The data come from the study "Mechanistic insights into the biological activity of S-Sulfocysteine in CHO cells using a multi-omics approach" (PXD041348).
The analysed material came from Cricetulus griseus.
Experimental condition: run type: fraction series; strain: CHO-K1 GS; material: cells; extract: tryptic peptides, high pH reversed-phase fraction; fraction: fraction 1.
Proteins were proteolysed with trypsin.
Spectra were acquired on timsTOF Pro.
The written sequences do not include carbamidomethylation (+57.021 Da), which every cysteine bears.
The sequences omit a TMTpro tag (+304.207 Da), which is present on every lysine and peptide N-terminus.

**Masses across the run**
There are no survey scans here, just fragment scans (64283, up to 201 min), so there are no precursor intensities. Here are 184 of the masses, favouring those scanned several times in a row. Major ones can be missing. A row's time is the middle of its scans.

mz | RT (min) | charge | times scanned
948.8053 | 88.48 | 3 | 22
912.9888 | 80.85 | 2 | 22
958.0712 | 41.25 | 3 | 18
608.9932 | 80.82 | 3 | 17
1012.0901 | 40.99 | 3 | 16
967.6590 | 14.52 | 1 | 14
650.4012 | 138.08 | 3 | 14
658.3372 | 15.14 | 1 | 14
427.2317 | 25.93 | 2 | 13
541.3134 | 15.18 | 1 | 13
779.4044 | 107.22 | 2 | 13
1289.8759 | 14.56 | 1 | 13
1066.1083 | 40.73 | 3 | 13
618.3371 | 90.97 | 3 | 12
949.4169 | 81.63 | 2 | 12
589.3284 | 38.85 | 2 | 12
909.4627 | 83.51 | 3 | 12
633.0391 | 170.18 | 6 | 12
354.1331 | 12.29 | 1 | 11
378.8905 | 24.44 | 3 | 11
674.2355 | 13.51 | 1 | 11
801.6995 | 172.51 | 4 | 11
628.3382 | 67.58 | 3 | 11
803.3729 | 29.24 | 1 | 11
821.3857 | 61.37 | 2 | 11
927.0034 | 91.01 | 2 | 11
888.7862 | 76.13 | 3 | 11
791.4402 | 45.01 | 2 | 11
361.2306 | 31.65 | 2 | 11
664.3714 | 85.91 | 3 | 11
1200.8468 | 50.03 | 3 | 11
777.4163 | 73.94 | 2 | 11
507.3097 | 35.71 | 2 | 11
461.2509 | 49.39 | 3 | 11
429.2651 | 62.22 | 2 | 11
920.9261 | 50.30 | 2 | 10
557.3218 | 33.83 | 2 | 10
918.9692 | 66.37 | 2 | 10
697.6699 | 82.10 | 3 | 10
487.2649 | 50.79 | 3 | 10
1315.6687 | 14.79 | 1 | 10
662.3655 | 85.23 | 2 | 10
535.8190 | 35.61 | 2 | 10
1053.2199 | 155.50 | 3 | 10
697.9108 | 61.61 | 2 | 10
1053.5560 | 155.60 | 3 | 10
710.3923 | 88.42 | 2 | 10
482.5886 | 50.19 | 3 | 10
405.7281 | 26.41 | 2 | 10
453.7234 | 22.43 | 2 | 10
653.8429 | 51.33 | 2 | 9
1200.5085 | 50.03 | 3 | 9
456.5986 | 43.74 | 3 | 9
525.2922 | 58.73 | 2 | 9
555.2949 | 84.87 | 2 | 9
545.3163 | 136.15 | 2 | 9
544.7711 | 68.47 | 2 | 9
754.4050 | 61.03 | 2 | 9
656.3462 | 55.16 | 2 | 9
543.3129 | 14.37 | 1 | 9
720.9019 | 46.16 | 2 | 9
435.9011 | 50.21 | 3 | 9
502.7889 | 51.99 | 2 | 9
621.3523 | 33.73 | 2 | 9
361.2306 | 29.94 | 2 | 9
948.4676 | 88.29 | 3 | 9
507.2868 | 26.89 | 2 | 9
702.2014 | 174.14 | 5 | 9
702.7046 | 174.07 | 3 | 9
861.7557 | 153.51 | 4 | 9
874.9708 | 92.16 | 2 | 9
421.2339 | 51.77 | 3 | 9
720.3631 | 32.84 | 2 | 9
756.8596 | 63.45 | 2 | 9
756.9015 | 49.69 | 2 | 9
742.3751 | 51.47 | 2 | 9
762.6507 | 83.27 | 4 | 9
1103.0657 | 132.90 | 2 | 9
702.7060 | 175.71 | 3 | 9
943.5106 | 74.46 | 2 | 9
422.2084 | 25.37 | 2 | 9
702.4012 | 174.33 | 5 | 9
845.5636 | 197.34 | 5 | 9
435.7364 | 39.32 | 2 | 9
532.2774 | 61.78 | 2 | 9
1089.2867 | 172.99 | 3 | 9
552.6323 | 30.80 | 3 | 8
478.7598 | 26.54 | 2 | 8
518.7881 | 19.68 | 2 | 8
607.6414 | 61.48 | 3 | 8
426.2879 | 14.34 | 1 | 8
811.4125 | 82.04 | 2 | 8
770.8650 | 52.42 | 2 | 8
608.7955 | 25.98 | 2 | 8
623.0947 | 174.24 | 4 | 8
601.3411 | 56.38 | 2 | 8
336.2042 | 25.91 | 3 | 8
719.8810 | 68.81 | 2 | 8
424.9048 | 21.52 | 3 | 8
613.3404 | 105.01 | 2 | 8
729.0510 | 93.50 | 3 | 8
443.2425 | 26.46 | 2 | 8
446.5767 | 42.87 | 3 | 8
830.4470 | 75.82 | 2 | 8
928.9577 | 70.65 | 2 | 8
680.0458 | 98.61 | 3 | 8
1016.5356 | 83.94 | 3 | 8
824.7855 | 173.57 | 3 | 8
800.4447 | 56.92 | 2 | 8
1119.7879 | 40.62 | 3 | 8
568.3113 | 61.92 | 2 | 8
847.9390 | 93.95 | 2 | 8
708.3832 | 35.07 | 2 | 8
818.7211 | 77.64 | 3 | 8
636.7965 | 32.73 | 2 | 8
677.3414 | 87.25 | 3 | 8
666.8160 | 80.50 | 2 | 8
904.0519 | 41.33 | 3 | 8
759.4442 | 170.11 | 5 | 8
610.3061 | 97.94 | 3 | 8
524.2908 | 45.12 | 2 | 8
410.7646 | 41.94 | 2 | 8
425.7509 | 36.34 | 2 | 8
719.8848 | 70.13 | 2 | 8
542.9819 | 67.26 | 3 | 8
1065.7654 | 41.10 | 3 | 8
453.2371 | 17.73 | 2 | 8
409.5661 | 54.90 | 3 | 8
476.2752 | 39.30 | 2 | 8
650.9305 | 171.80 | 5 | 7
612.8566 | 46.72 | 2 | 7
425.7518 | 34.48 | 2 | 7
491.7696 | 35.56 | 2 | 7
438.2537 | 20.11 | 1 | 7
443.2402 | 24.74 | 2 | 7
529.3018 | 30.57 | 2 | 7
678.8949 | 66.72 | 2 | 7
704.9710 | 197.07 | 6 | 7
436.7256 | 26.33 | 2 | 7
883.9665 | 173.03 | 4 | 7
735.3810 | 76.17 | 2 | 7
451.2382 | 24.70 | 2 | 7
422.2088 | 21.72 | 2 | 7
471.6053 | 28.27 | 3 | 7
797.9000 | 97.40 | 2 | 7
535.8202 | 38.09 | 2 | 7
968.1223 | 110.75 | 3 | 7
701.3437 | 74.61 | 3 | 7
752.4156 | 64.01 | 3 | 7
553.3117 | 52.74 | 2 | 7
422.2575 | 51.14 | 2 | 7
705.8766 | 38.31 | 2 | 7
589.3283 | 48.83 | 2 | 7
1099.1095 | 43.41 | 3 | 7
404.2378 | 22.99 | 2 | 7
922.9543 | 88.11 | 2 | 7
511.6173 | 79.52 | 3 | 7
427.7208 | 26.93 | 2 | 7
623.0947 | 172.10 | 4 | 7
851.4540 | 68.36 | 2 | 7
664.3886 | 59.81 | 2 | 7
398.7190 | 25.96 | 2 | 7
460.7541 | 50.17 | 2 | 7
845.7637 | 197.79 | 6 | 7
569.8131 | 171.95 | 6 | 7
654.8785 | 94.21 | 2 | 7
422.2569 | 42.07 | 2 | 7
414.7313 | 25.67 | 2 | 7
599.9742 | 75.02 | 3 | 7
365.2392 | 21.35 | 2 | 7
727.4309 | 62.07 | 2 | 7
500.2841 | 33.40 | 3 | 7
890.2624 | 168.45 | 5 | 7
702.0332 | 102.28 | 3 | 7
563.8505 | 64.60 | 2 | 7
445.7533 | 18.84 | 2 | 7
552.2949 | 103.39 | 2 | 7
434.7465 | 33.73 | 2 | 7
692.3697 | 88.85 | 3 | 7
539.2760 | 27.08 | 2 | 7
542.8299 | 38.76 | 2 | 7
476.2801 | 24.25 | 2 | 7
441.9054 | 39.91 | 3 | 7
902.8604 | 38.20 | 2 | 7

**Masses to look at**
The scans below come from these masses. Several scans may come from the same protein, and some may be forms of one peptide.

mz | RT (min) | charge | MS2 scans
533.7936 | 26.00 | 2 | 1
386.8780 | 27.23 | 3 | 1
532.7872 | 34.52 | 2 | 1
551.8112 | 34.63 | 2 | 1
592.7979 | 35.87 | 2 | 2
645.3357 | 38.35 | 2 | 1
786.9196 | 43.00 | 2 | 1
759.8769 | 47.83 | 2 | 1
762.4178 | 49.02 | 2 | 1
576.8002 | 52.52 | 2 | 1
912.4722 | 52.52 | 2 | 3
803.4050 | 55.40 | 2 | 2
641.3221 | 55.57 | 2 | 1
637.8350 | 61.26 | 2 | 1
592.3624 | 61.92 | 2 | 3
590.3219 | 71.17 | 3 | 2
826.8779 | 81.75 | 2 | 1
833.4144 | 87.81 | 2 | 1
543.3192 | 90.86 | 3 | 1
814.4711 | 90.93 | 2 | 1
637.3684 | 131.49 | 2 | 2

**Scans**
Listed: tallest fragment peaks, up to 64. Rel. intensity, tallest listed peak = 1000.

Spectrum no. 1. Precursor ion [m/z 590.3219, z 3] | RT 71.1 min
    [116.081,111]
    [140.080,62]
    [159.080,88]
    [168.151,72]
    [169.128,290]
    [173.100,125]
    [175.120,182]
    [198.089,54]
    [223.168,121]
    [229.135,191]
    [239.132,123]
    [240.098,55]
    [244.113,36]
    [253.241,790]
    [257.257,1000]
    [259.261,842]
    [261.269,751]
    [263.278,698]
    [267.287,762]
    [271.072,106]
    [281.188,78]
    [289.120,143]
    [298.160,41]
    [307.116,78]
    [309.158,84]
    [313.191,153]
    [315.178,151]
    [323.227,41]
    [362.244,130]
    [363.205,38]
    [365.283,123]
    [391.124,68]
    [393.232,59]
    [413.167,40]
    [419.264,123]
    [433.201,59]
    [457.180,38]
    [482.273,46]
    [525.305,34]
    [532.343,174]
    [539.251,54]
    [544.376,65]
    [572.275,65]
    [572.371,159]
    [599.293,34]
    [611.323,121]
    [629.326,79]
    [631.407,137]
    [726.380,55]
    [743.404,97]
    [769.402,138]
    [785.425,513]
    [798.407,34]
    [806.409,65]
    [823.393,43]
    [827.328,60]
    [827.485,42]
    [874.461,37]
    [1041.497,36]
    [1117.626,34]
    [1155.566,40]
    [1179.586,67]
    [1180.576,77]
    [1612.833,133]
Call: GPLPAEDPVREER
Est. probability: 0.90
Next best: none found
Fragment assignments: y1 (175.120), y3 (433.201), y6 (785.425), y10++ (599.293), b3 (572.371), y4-NH3 (572.275), y10-H2O (1179.586), y10-NH3 (1180.576), a3 (544.376)

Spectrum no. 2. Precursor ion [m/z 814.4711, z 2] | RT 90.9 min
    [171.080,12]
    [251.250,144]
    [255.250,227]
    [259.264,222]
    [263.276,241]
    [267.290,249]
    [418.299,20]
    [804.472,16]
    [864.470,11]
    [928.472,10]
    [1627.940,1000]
Call: LTSEEIEAK
Est. probability: 0.90
Next best: none found
Fragment assignments: b1 (418.299), b5 (864.470), prec (1627.940)

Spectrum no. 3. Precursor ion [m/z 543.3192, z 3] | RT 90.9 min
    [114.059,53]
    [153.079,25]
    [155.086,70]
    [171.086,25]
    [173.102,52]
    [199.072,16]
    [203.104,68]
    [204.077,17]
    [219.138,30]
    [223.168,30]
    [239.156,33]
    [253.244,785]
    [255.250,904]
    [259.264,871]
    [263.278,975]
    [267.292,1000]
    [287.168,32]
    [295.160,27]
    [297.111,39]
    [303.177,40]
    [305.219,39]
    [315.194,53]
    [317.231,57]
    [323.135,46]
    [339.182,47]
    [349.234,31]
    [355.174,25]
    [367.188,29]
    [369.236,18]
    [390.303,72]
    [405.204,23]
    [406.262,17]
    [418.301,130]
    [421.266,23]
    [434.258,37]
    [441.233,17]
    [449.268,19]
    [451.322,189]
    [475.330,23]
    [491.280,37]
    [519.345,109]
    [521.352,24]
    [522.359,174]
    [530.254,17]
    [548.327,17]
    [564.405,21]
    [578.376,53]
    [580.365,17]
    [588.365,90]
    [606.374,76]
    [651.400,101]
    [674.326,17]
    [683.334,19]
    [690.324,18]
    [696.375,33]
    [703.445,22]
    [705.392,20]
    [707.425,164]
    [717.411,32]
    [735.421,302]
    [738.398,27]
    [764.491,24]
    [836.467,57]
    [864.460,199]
Call: LTSEEIEAK
Est. probability: 0.99
Next best: none found
Fragment assignments: y1 (451.322), y2 (522.359), y3 (651.400), y4 (764.491), b1 (418.301), b2 (519.345), b3 (606.374), b4 (735.421), b5 (864.460), b3-H2O (588.365), b4-H2O (717.411), a1 (390.303), a3 (578.376), a4 (707.425), a5 (836.467)

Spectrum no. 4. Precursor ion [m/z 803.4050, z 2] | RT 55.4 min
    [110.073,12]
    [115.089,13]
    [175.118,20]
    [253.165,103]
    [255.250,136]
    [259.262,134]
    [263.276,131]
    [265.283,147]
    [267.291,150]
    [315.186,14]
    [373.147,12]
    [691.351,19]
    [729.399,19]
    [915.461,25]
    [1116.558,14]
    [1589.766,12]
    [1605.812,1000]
Call: AAEDGEGNAGAALR
Est. probability: 0.60
Next best: none found
Fragment assignments: y1 (175.118), y8 (729.399), y10 (915.461), b4 (691.351), prec (1605.812)

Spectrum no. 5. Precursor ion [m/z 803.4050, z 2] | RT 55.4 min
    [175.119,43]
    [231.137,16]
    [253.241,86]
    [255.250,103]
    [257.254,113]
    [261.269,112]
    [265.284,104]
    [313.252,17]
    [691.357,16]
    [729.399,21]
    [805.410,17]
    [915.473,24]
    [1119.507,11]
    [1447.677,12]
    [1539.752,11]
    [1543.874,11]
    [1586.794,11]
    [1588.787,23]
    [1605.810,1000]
Call: AAEDGEGNAGAALR
Est. probability: 0.90
Next best: none found
Fragment assignments: y1 (175.119), y8 (729.399), y10 (915.473), b4 (691.357), prec (1605.810)

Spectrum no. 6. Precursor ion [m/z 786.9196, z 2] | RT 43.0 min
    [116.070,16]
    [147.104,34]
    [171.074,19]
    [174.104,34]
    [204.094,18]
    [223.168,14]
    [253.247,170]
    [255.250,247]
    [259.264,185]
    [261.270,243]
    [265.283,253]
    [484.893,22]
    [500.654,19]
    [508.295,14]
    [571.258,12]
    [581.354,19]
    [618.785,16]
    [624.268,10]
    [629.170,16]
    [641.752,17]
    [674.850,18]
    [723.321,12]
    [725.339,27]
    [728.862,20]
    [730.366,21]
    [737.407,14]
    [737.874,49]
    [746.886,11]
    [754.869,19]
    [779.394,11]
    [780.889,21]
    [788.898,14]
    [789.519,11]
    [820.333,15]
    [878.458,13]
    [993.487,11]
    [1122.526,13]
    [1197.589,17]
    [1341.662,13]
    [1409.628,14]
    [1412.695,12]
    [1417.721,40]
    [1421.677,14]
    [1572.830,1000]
Call: AEGQTSDEK
Est. probability: 0.90
Next best: none found
Fragment assignments: y8 (1197.589), b6 (878.458), b7 (993.487), b8 (1122.526), prec (1572.830)

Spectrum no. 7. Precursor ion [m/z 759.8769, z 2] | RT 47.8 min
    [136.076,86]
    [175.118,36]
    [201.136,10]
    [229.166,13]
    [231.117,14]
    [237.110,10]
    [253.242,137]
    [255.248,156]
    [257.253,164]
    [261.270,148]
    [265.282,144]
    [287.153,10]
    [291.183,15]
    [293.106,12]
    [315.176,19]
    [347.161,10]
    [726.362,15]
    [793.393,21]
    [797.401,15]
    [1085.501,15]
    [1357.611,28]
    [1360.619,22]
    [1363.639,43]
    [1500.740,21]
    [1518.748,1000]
Call: EYEAQQQYR
Est. probability: 0.90
Next best: none found
Fragment assignments: y1 (175.118), y6 (793.393), y8 (1085.501), b3 (726.362), b4 (797.401), prec (1518.748), imm Y (136.076)

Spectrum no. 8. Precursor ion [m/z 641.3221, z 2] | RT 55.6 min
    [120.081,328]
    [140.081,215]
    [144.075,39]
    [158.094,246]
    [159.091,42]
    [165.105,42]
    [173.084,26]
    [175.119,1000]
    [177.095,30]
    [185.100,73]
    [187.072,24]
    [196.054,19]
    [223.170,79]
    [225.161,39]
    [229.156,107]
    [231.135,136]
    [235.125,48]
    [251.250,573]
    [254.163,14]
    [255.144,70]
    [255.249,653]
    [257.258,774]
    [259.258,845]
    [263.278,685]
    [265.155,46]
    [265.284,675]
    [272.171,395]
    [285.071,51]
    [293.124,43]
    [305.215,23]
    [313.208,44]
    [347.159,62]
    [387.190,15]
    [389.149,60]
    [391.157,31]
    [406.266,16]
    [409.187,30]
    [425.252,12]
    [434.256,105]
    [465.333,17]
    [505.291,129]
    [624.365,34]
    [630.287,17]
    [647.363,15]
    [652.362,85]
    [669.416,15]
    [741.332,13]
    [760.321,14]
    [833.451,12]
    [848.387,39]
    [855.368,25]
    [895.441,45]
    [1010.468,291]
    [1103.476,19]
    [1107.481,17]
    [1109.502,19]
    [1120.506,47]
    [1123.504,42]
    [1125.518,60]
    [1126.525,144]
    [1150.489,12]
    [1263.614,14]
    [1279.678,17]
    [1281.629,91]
Call: EAFQDDPR
Est. probability: 0.98
Next best: none found
Fragment assignments: y1 (175.119), y2 (272.171), y5 (630.287), y7 (848.387), b1 (434.256), b2 (505.291), b3 (652.362), b5 (895.441), b6 (1010.468), y1-NH3 (158.094), y2-H2O (254.163), y2-NH3 (255.144), y6-NH3 (760.321), a1 (406.266), a3 (624.365), prec (1281.629), int(FQD) (391.157), imm F (120.081), cleaved tag (305.215)

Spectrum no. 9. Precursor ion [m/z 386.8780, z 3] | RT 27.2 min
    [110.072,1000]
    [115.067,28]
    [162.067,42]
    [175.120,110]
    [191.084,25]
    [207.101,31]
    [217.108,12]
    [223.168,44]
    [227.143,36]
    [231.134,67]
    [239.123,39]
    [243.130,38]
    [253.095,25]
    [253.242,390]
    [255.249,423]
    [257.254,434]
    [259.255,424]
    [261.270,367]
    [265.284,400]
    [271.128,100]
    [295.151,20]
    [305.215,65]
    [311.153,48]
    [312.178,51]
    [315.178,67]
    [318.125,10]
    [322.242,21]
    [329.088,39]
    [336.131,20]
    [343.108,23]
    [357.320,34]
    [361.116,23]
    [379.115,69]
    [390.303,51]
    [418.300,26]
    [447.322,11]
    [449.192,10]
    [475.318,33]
Call: IGEQDHR
Est. probability: 0.90
Next best: none found
Fragment assignments: y1 (175.120), y2 (312.178), b1 (418.300), b2 (475.318), y2-NH3 (295.151), a1 (390.303), a2 (447.322), imm H (110.072), cleaved tag (305.215)

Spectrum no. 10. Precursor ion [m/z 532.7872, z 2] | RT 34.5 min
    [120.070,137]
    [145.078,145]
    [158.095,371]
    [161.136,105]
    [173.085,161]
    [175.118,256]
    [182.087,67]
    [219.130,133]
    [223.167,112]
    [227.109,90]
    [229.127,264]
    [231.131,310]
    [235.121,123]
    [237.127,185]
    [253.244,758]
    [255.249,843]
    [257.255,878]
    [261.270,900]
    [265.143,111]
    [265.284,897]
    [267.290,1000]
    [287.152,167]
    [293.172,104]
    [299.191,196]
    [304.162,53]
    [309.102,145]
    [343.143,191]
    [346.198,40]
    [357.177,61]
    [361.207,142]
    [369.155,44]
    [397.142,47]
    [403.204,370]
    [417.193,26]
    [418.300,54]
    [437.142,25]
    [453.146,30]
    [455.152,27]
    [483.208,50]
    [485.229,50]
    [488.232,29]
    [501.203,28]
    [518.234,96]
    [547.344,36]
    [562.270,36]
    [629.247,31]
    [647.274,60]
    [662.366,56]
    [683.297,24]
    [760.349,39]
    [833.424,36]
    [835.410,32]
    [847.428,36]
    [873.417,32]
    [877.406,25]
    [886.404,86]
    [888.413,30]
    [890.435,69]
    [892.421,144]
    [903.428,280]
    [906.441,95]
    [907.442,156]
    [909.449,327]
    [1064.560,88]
Call: IEDGNGR
Est. probability: 0.90
Next best: none found
Fragment assignments: y1 (175.118), y4 (403.204), y5 (518.234), y6 (647.274), b1 (418.300), b2 (547.344), b3 (662.366), b5 (833.424), y1-NH3 (158.095), y5-NH3 (501.203), b6-NH3 (873.417), prec (1064.560)

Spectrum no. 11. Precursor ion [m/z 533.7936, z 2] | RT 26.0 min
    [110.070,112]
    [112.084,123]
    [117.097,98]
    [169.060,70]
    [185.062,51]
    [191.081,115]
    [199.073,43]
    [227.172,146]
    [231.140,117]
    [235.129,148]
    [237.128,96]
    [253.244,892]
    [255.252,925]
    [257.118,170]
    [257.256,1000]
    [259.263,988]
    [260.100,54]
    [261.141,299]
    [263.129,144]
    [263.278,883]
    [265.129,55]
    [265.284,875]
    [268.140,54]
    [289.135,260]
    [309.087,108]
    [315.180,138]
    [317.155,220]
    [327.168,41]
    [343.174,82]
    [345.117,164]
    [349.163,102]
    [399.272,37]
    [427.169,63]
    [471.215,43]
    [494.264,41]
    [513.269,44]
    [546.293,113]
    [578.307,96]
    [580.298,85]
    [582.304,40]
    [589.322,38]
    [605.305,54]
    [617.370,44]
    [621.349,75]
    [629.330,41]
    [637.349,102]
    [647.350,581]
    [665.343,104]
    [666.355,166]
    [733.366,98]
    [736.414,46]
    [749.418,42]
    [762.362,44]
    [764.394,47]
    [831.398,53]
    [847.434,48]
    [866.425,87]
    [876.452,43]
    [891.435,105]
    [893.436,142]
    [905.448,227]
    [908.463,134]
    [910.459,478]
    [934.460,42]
Call: DTGSVQR
Est. probability: 0.90
Next best: none found
Fragment assignments: y5 (546.293), y6 (647.350), b3 (578.307), b4 (665.343), y6-H2O (629.330), a4 (637.349)

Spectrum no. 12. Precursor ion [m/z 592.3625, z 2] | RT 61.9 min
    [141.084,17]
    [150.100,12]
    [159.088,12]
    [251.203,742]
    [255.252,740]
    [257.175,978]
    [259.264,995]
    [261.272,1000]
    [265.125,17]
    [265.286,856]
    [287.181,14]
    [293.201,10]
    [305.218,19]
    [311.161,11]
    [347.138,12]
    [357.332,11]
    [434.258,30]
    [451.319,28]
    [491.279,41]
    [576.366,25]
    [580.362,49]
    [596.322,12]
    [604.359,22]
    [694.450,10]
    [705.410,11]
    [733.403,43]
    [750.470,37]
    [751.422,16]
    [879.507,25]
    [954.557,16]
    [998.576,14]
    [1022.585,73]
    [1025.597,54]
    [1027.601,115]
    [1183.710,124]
Call: no peptide assigned

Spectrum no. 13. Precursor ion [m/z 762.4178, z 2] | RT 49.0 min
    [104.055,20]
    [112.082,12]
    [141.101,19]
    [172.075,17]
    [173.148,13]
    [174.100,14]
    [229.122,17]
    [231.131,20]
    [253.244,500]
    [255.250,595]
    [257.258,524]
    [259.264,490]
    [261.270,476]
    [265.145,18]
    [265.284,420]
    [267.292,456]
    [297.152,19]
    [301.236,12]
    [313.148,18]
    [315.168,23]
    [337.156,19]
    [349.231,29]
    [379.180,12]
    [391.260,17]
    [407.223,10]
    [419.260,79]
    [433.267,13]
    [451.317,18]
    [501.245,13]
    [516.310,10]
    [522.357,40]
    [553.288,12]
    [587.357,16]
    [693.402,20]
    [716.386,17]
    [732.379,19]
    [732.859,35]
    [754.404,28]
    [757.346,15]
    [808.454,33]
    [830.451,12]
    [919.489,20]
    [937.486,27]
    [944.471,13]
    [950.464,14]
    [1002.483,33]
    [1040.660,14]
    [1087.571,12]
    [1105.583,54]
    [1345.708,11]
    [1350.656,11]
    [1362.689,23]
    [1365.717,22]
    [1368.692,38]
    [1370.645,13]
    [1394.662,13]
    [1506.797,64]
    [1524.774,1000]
Call: NPAENGDAK
Est. probability: 0.65
Next best: none found
Fragment assignments: y1 (451.317), y2 (522.357), y5 (808.454), y6 (937.486), y8 (1105.583), y8++ (553.288), b1 (419.260), b2 (516.310), b3 (587.357), b4 (716.386), b7 (1002.483), y6-H2O (919.489), y8-H2O (1087.571), a1 (391.260)

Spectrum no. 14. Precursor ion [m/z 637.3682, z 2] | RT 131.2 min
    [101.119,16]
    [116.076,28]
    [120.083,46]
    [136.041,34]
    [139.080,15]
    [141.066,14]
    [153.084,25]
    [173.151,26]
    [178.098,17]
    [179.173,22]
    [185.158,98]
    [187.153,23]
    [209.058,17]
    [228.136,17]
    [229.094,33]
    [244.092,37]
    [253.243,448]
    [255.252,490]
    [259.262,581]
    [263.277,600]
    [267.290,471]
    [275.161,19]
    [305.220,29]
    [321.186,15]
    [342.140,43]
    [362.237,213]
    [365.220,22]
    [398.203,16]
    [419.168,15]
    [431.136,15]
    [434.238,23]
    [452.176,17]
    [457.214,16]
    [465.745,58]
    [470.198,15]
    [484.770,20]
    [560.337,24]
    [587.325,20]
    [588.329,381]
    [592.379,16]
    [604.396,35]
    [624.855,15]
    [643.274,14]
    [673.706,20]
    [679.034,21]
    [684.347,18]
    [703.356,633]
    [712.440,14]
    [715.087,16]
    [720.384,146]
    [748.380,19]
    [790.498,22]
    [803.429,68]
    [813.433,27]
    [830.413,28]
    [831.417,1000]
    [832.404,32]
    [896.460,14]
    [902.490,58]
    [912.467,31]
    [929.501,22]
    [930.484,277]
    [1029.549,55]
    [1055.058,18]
Call: GPEDQVVLL
Est. probability: 0.95
Next best: none found
Fragment assignments: b1 (362.237), b3 (588.329), b4 (703.356), b5 (831.417), b6 (930.484), b7 (1029.549), b6-H2O (912.467), a3 (560.337), a6 (902.490)

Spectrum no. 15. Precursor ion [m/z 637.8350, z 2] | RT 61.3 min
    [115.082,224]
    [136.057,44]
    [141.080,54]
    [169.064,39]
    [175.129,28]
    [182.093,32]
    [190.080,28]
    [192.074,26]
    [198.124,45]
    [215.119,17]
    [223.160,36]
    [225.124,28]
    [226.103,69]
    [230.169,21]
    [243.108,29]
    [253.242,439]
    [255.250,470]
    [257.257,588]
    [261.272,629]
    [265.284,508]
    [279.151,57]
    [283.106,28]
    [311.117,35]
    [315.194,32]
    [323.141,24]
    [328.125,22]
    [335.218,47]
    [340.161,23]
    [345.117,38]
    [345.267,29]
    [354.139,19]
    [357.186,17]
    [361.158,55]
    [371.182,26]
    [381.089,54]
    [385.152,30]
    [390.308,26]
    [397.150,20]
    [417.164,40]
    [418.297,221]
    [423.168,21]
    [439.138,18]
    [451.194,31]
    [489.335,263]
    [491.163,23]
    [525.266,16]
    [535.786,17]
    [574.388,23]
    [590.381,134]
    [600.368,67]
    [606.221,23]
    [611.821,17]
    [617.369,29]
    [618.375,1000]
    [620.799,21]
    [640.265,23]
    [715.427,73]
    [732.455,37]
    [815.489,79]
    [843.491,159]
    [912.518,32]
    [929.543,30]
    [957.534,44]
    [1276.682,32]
Call: LAEPQNQGN
Est. probability: 0.99
Next best: none found
Fragment assignments: y2 (190.080), b1 (418.297), b2 (489.335), b3 (618.375), b4 (715.427), b5 (843.491), b6 (957.534), y6-NH3 (640.265), b3-H2O (600.368), a1 (390.308), a3 (590.381), a5 (815.489), int(PQN) (340.161)

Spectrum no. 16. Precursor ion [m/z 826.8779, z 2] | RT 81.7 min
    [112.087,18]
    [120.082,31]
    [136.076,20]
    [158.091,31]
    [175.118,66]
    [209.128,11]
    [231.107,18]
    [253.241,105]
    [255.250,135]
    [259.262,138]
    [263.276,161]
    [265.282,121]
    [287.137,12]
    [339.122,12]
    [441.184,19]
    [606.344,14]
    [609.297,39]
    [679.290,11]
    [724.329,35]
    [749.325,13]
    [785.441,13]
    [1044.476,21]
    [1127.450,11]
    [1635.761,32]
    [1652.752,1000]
Call: YSCVDDSAFER
Est. probability: 0.90
Next best: none found
Fragment assignments: y1 (175.118), y5 (609.297), y6 (724.329), b6 (1044.476), y1-NH3 (158.091), y2-NH3 (287.137), prec (1652.752), imm R-NH3 (112.087), imm F (120.082), imm Y (136.076)

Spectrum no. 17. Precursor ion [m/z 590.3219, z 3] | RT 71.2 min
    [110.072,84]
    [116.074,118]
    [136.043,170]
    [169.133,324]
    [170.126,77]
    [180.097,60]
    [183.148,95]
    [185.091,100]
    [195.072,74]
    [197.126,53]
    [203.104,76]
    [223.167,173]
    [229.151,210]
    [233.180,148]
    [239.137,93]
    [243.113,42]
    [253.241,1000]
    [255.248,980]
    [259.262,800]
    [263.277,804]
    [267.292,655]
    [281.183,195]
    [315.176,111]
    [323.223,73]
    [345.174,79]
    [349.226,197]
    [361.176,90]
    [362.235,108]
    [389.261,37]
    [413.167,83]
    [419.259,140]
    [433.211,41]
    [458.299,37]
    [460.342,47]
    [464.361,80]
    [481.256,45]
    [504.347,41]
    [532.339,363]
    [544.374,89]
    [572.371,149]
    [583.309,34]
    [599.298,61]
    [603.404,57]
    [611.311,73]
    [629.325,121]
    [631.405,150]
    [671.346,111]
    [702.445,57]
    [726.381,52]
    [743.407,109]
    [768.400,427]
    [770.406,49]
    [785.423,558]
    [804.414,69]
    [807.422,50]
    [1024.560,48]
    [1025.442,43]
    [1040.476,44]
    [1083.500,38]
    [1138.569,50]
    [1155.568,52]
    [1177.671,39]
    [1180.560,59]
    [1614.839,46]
Same precursor as scan 1 and at about the same time. Recurring here: scan 1's b3, y6 and y10++.
Call: GPLPAEDPVREER
Est. probability: 0.90
Next best: none found
Fragment assignments: y6 (785.423), y10++ (599.298), b1 (362.235), b3 (572.371), y5-NH3 (671.346), y6-NH3 (768.400), y9-NH3 (1083.500), y10-NH3 (1180.560), a3 (544.374)

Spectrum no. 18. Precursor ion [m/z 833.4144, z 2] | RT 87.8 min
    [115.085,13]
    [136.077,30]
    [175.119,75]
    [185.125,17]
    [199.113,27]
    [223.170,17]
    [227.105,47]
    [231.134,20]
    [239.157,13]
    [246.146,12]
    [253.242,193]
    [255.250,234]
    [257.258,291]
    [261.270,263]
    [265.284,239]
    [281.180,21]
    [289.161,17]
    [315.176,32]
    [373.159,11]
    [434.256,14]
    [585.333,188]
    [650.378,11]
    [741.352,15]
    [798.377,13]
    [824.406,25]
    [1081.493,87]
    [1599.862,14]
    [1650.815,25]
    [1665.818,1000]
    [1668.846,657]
Call: EFCGPADPEIAR
Est. probability: 0.90
Next best: none found
Fragment assignments: y1 (175.119), y5 (585.333), b1 (434.256), b3 (741.352), b4 (798.377), b7 (1081.493), prec-H2O++ (824.406), prec (1665.818)

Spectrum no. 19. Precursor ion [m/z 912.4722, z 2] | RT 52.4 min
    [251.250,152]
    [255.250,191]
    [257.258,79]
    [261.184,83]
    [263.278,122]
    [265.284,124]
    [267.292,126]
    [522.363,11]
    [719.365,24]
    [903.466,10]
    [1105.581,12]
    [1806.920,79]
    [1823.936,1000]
Call: DANNPAENGDAK
Est. probability: 0.60
Next best: none found
Fragment assignments: y2 (522.363), y8 (1105.581), b4 (719.365), prec-H2O++ (903.466), prec (1823.936)

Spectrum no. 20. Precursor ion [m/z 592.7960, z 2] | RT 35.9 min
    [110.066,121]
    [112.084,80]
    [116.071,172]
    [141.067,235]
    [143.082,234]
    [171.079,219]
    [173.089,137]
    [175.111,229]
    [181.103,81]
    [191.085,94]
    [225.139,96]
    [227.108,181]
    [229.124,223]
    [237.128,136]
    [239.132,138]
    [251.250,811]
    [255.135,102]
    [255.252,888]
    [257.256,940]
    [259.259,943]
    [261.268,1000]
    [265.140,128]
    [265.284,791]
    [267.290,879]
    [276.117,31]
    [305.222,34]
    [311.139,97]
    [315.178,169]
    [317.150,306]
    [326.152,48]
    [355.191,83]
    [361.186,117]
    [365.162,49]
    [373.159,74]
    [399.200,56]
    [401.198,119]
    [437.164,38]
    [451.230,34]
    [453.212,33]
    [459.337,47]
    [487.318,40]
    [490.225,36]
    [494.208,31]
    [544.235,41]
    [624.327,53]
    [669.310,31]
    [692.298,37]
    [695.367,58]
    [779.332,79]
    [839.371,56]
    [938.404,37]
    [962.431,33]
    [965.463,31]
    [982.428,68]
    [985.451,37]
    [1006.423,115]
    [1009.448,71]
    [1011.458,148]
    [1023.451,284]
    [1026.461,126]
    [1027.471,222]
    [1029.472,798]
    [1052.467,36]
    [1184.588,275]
Call: TSMAEGER
Est. probability: 0.90
Next best: none found
Fragment assignments: y3 (361.186), y4 (490.225), y6 (692.298), y7 (779.332), b3 (624.327), b4 (695.367), y5-NH3 (544.235), prec (1184.588)

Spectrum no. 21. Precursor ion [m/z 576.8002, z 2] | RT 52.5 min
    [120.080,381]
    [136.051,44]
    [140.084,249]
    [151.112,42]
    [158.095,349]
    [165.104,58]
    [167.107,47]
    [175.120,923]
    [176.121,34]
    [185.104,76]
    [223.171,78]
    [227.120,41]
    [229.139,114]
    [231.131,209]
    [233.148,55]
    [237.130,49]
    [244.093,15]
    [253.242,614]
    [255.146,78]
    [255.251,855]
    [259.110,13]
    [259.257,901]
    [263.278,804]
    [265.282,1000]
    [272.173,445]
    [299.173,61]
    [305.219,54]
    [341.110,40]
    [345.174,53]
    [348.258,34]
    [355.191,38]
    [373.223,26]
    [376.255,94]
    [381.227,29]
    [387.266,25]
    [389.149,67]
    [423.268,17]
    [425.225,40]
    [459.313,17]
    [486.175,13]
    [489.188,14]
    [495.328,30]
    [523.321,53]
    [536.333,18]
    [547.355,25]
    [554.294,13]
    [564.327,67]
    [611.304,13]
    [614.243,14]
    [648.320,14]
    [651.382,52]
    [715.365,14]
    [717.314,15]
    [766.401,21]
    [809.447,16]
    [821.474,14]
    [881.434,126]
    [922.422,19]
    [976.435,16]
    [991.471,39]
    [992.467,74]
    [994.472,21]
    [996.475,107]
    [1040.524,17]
Relative to scan 8, this peptide measures about 129.04 Da lighter. Recurring here: scan 8's y1 and y2. Shifted by that mass: that scan's b2 to 376.255 (b1 here), b3 to 523.321 (b2 here), b5 to 766.401 (b4 here), b6 to 881.434 (b5 here).
Call: AFQDDPR
Est. probability: 0.98
Next best: none found
Fragment assignments: y1 (175.120), y2 (272.173), b1 (376.255), b2 (523.321), b3 (651.382), b4 (766.401), b5 (881.434), y1-NH3 (158.095), y2-NH3 (255.146), a1 (348.258), a2 (495.328), imm F (120.080), y1 13C (176.121)

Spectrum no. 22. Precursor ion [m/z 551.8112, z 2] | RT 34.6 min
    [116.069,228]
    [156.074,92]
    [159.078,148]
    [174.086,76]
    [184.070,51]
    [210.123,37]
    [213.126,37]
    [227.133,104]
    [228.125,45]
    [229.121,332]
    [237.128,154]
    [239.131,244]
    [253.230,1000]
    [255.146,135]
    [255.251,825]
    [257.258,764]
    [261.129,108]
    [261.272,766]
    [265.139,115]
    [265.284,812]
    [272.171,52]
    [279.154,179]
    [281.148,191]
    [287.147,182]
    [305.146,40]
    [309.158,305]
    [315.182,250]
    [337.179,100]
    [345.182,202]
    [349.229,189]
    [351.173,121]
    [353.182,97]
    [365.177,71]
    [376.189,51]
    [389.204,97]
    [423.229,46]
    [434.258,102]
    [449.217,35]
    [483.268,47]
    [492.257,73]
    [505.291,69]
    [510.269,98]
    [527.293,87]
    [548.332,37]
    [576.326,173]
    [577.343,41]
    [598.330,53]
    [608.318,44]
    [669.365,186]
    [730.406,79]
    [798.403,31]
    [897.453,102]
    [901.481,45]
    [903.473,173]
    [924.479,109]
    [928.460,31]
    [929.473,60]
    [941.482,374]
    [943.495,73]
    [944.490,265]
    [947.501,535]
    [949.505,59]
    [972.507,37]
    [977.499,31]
Call: EAAPGTPR
Est. probability: 0.90
Next best: none found
Fragment assignments: y2 (272.171), y5 (527.293), y6 (598.330), y7 (669.365), b1 (434.258), b2 (505.291), b3 (576.326), b5 (730.406), y2-NH3 (255.146), y5-NH3 (510.269), a3 (548.332)

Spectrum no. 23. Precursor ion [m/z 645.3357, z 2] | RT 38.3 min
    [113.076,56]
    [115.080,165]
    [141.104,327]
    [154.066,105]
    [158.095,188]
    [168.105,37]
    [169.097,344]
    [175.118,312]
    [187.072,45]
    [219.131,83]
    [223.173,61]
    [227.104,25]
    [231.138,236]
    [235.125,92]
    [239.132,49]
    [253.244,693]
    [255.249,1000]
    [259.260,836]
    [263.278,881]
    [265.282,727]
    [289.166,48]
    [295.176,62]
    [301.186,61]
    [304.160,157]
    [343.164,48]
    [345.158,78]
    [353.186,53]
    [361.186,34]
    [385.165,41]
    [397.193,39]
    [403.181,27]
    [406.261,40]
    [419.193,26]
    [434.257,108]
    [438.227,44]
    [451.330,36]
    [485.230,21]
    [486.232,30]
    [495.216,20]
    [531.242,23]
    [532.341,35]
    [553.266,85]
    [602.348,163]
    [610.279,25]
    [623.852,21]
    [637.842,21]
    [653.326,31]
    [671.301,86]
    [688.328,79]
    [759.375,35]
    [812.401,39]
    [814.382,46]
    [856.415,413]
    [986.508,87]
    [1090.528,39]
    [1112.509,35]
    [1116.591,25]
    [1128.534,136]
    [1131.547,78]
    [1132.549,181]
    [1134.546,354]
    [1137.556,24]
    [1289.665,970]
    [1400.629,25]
Call: EPAPATDER
Est. probability: 0.99
Next best: none found
Fragment assignments: y1 (175.118), y2 (304.160), y3 (419.193), y6 (688.328), y7 (759.375), y8 (856.415), b1 (434.257), b3 (602.348), b7 (986.508), y1-NH3 (158.095), y6-NH3 (671.301), a1 (406.261), prec (1289.665)

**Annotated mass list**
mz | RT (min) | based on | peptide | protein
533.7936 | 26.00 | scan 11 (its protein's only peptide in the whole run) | DTGSVQR | Arhgap22 (rests on one peptide)
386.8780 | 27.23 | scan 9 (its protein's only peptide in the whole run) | IGEQDHR | Bnip2 (rests on one peptide)
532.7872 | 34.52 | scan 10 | IEDGNGR | Necap2
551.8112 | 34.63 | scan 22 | EAAPGTPR | Necap2
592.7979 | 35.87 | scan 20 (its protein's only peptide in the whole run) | TSMAEGER | DNA-directed RNA polymerases I and III subunit RPAC2 (A0A8C2MRR7) (rests on one peptide)
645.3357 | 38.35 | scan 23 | EPAPATDER | Plectin (A0A8C2MMF7)
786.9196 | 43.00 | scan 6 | AEGQTSDEK | Smarcc2
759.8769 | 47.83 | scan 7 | EYEAQQQYR | Abcf3
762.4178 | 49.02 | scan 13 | NPAENGDAK (uncertain) | Non-histone chromosomal protein HMG-17 (A0A061IDU5), if the peptide is right
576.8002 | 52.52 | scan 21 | AFQDDPR | Cul5
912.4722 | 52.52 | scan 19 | DANNPAENGDAK (uncertain) | Non-histone chromosomal protein HMG-17 (A0A061IDU5), if the peptide is right
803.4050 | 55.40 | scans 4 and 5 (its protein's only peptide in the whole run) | AAEDGEGNAGAALR | Shc1 (rests on one peptide)
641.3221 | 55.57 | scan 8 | EAFQDDPR | Cul5
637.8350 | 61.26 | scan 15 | LAEPQNQGN | Abcf3
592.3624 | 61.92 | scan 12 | not assigned | -
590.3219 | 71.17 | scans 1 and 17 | GPLPAEDPVREER | Plectin (A0A8C2MMF7)
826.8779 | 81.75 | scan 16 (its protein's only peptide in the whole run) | YSCVDDSAFER | Pcif1 (rests on one peptide)
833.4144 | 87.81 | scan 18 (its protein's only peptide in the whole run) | EFCGPADPEIAR | Nme7 (rests on one peptide)
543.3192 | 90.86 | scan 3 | LTSEEIEAK | Cul5
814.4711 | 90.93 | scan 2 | LTSEEIEAK | Cul5
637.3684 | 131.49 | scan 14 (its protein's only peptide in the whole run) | GPEDQVVLL | Pold2 (rests on one peptide)

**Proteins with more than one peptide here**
- Scans 1, 17 and 23: 2 peptides of Plectin (LOC113834516, A0A8C2MMF7). These scans cover residues 131-143 and 175-183 of its 4692 residues.
- Scans 2, 3, 8 and 21: 3 peptides of Cullin-5 (Cul5, A0A9J7G0Y5). These scans cover residues 391-398 and 459-467 of its 814 residues.
- Scans 7 and 15: 2 peptides of ATP-binding cassette sub-family F member 3 (Abcf3, A0A8C2LA92). These scans cover residues 74-82 and 426-434 of its 709 residues.
- Scans 10 and 22: 2 peptides of Adaptin ear-binding coat-associated protein 2 (Necap2, A0A8C2MHK8). These scans cover residues 95-101 and 169-176 of its 267 residues.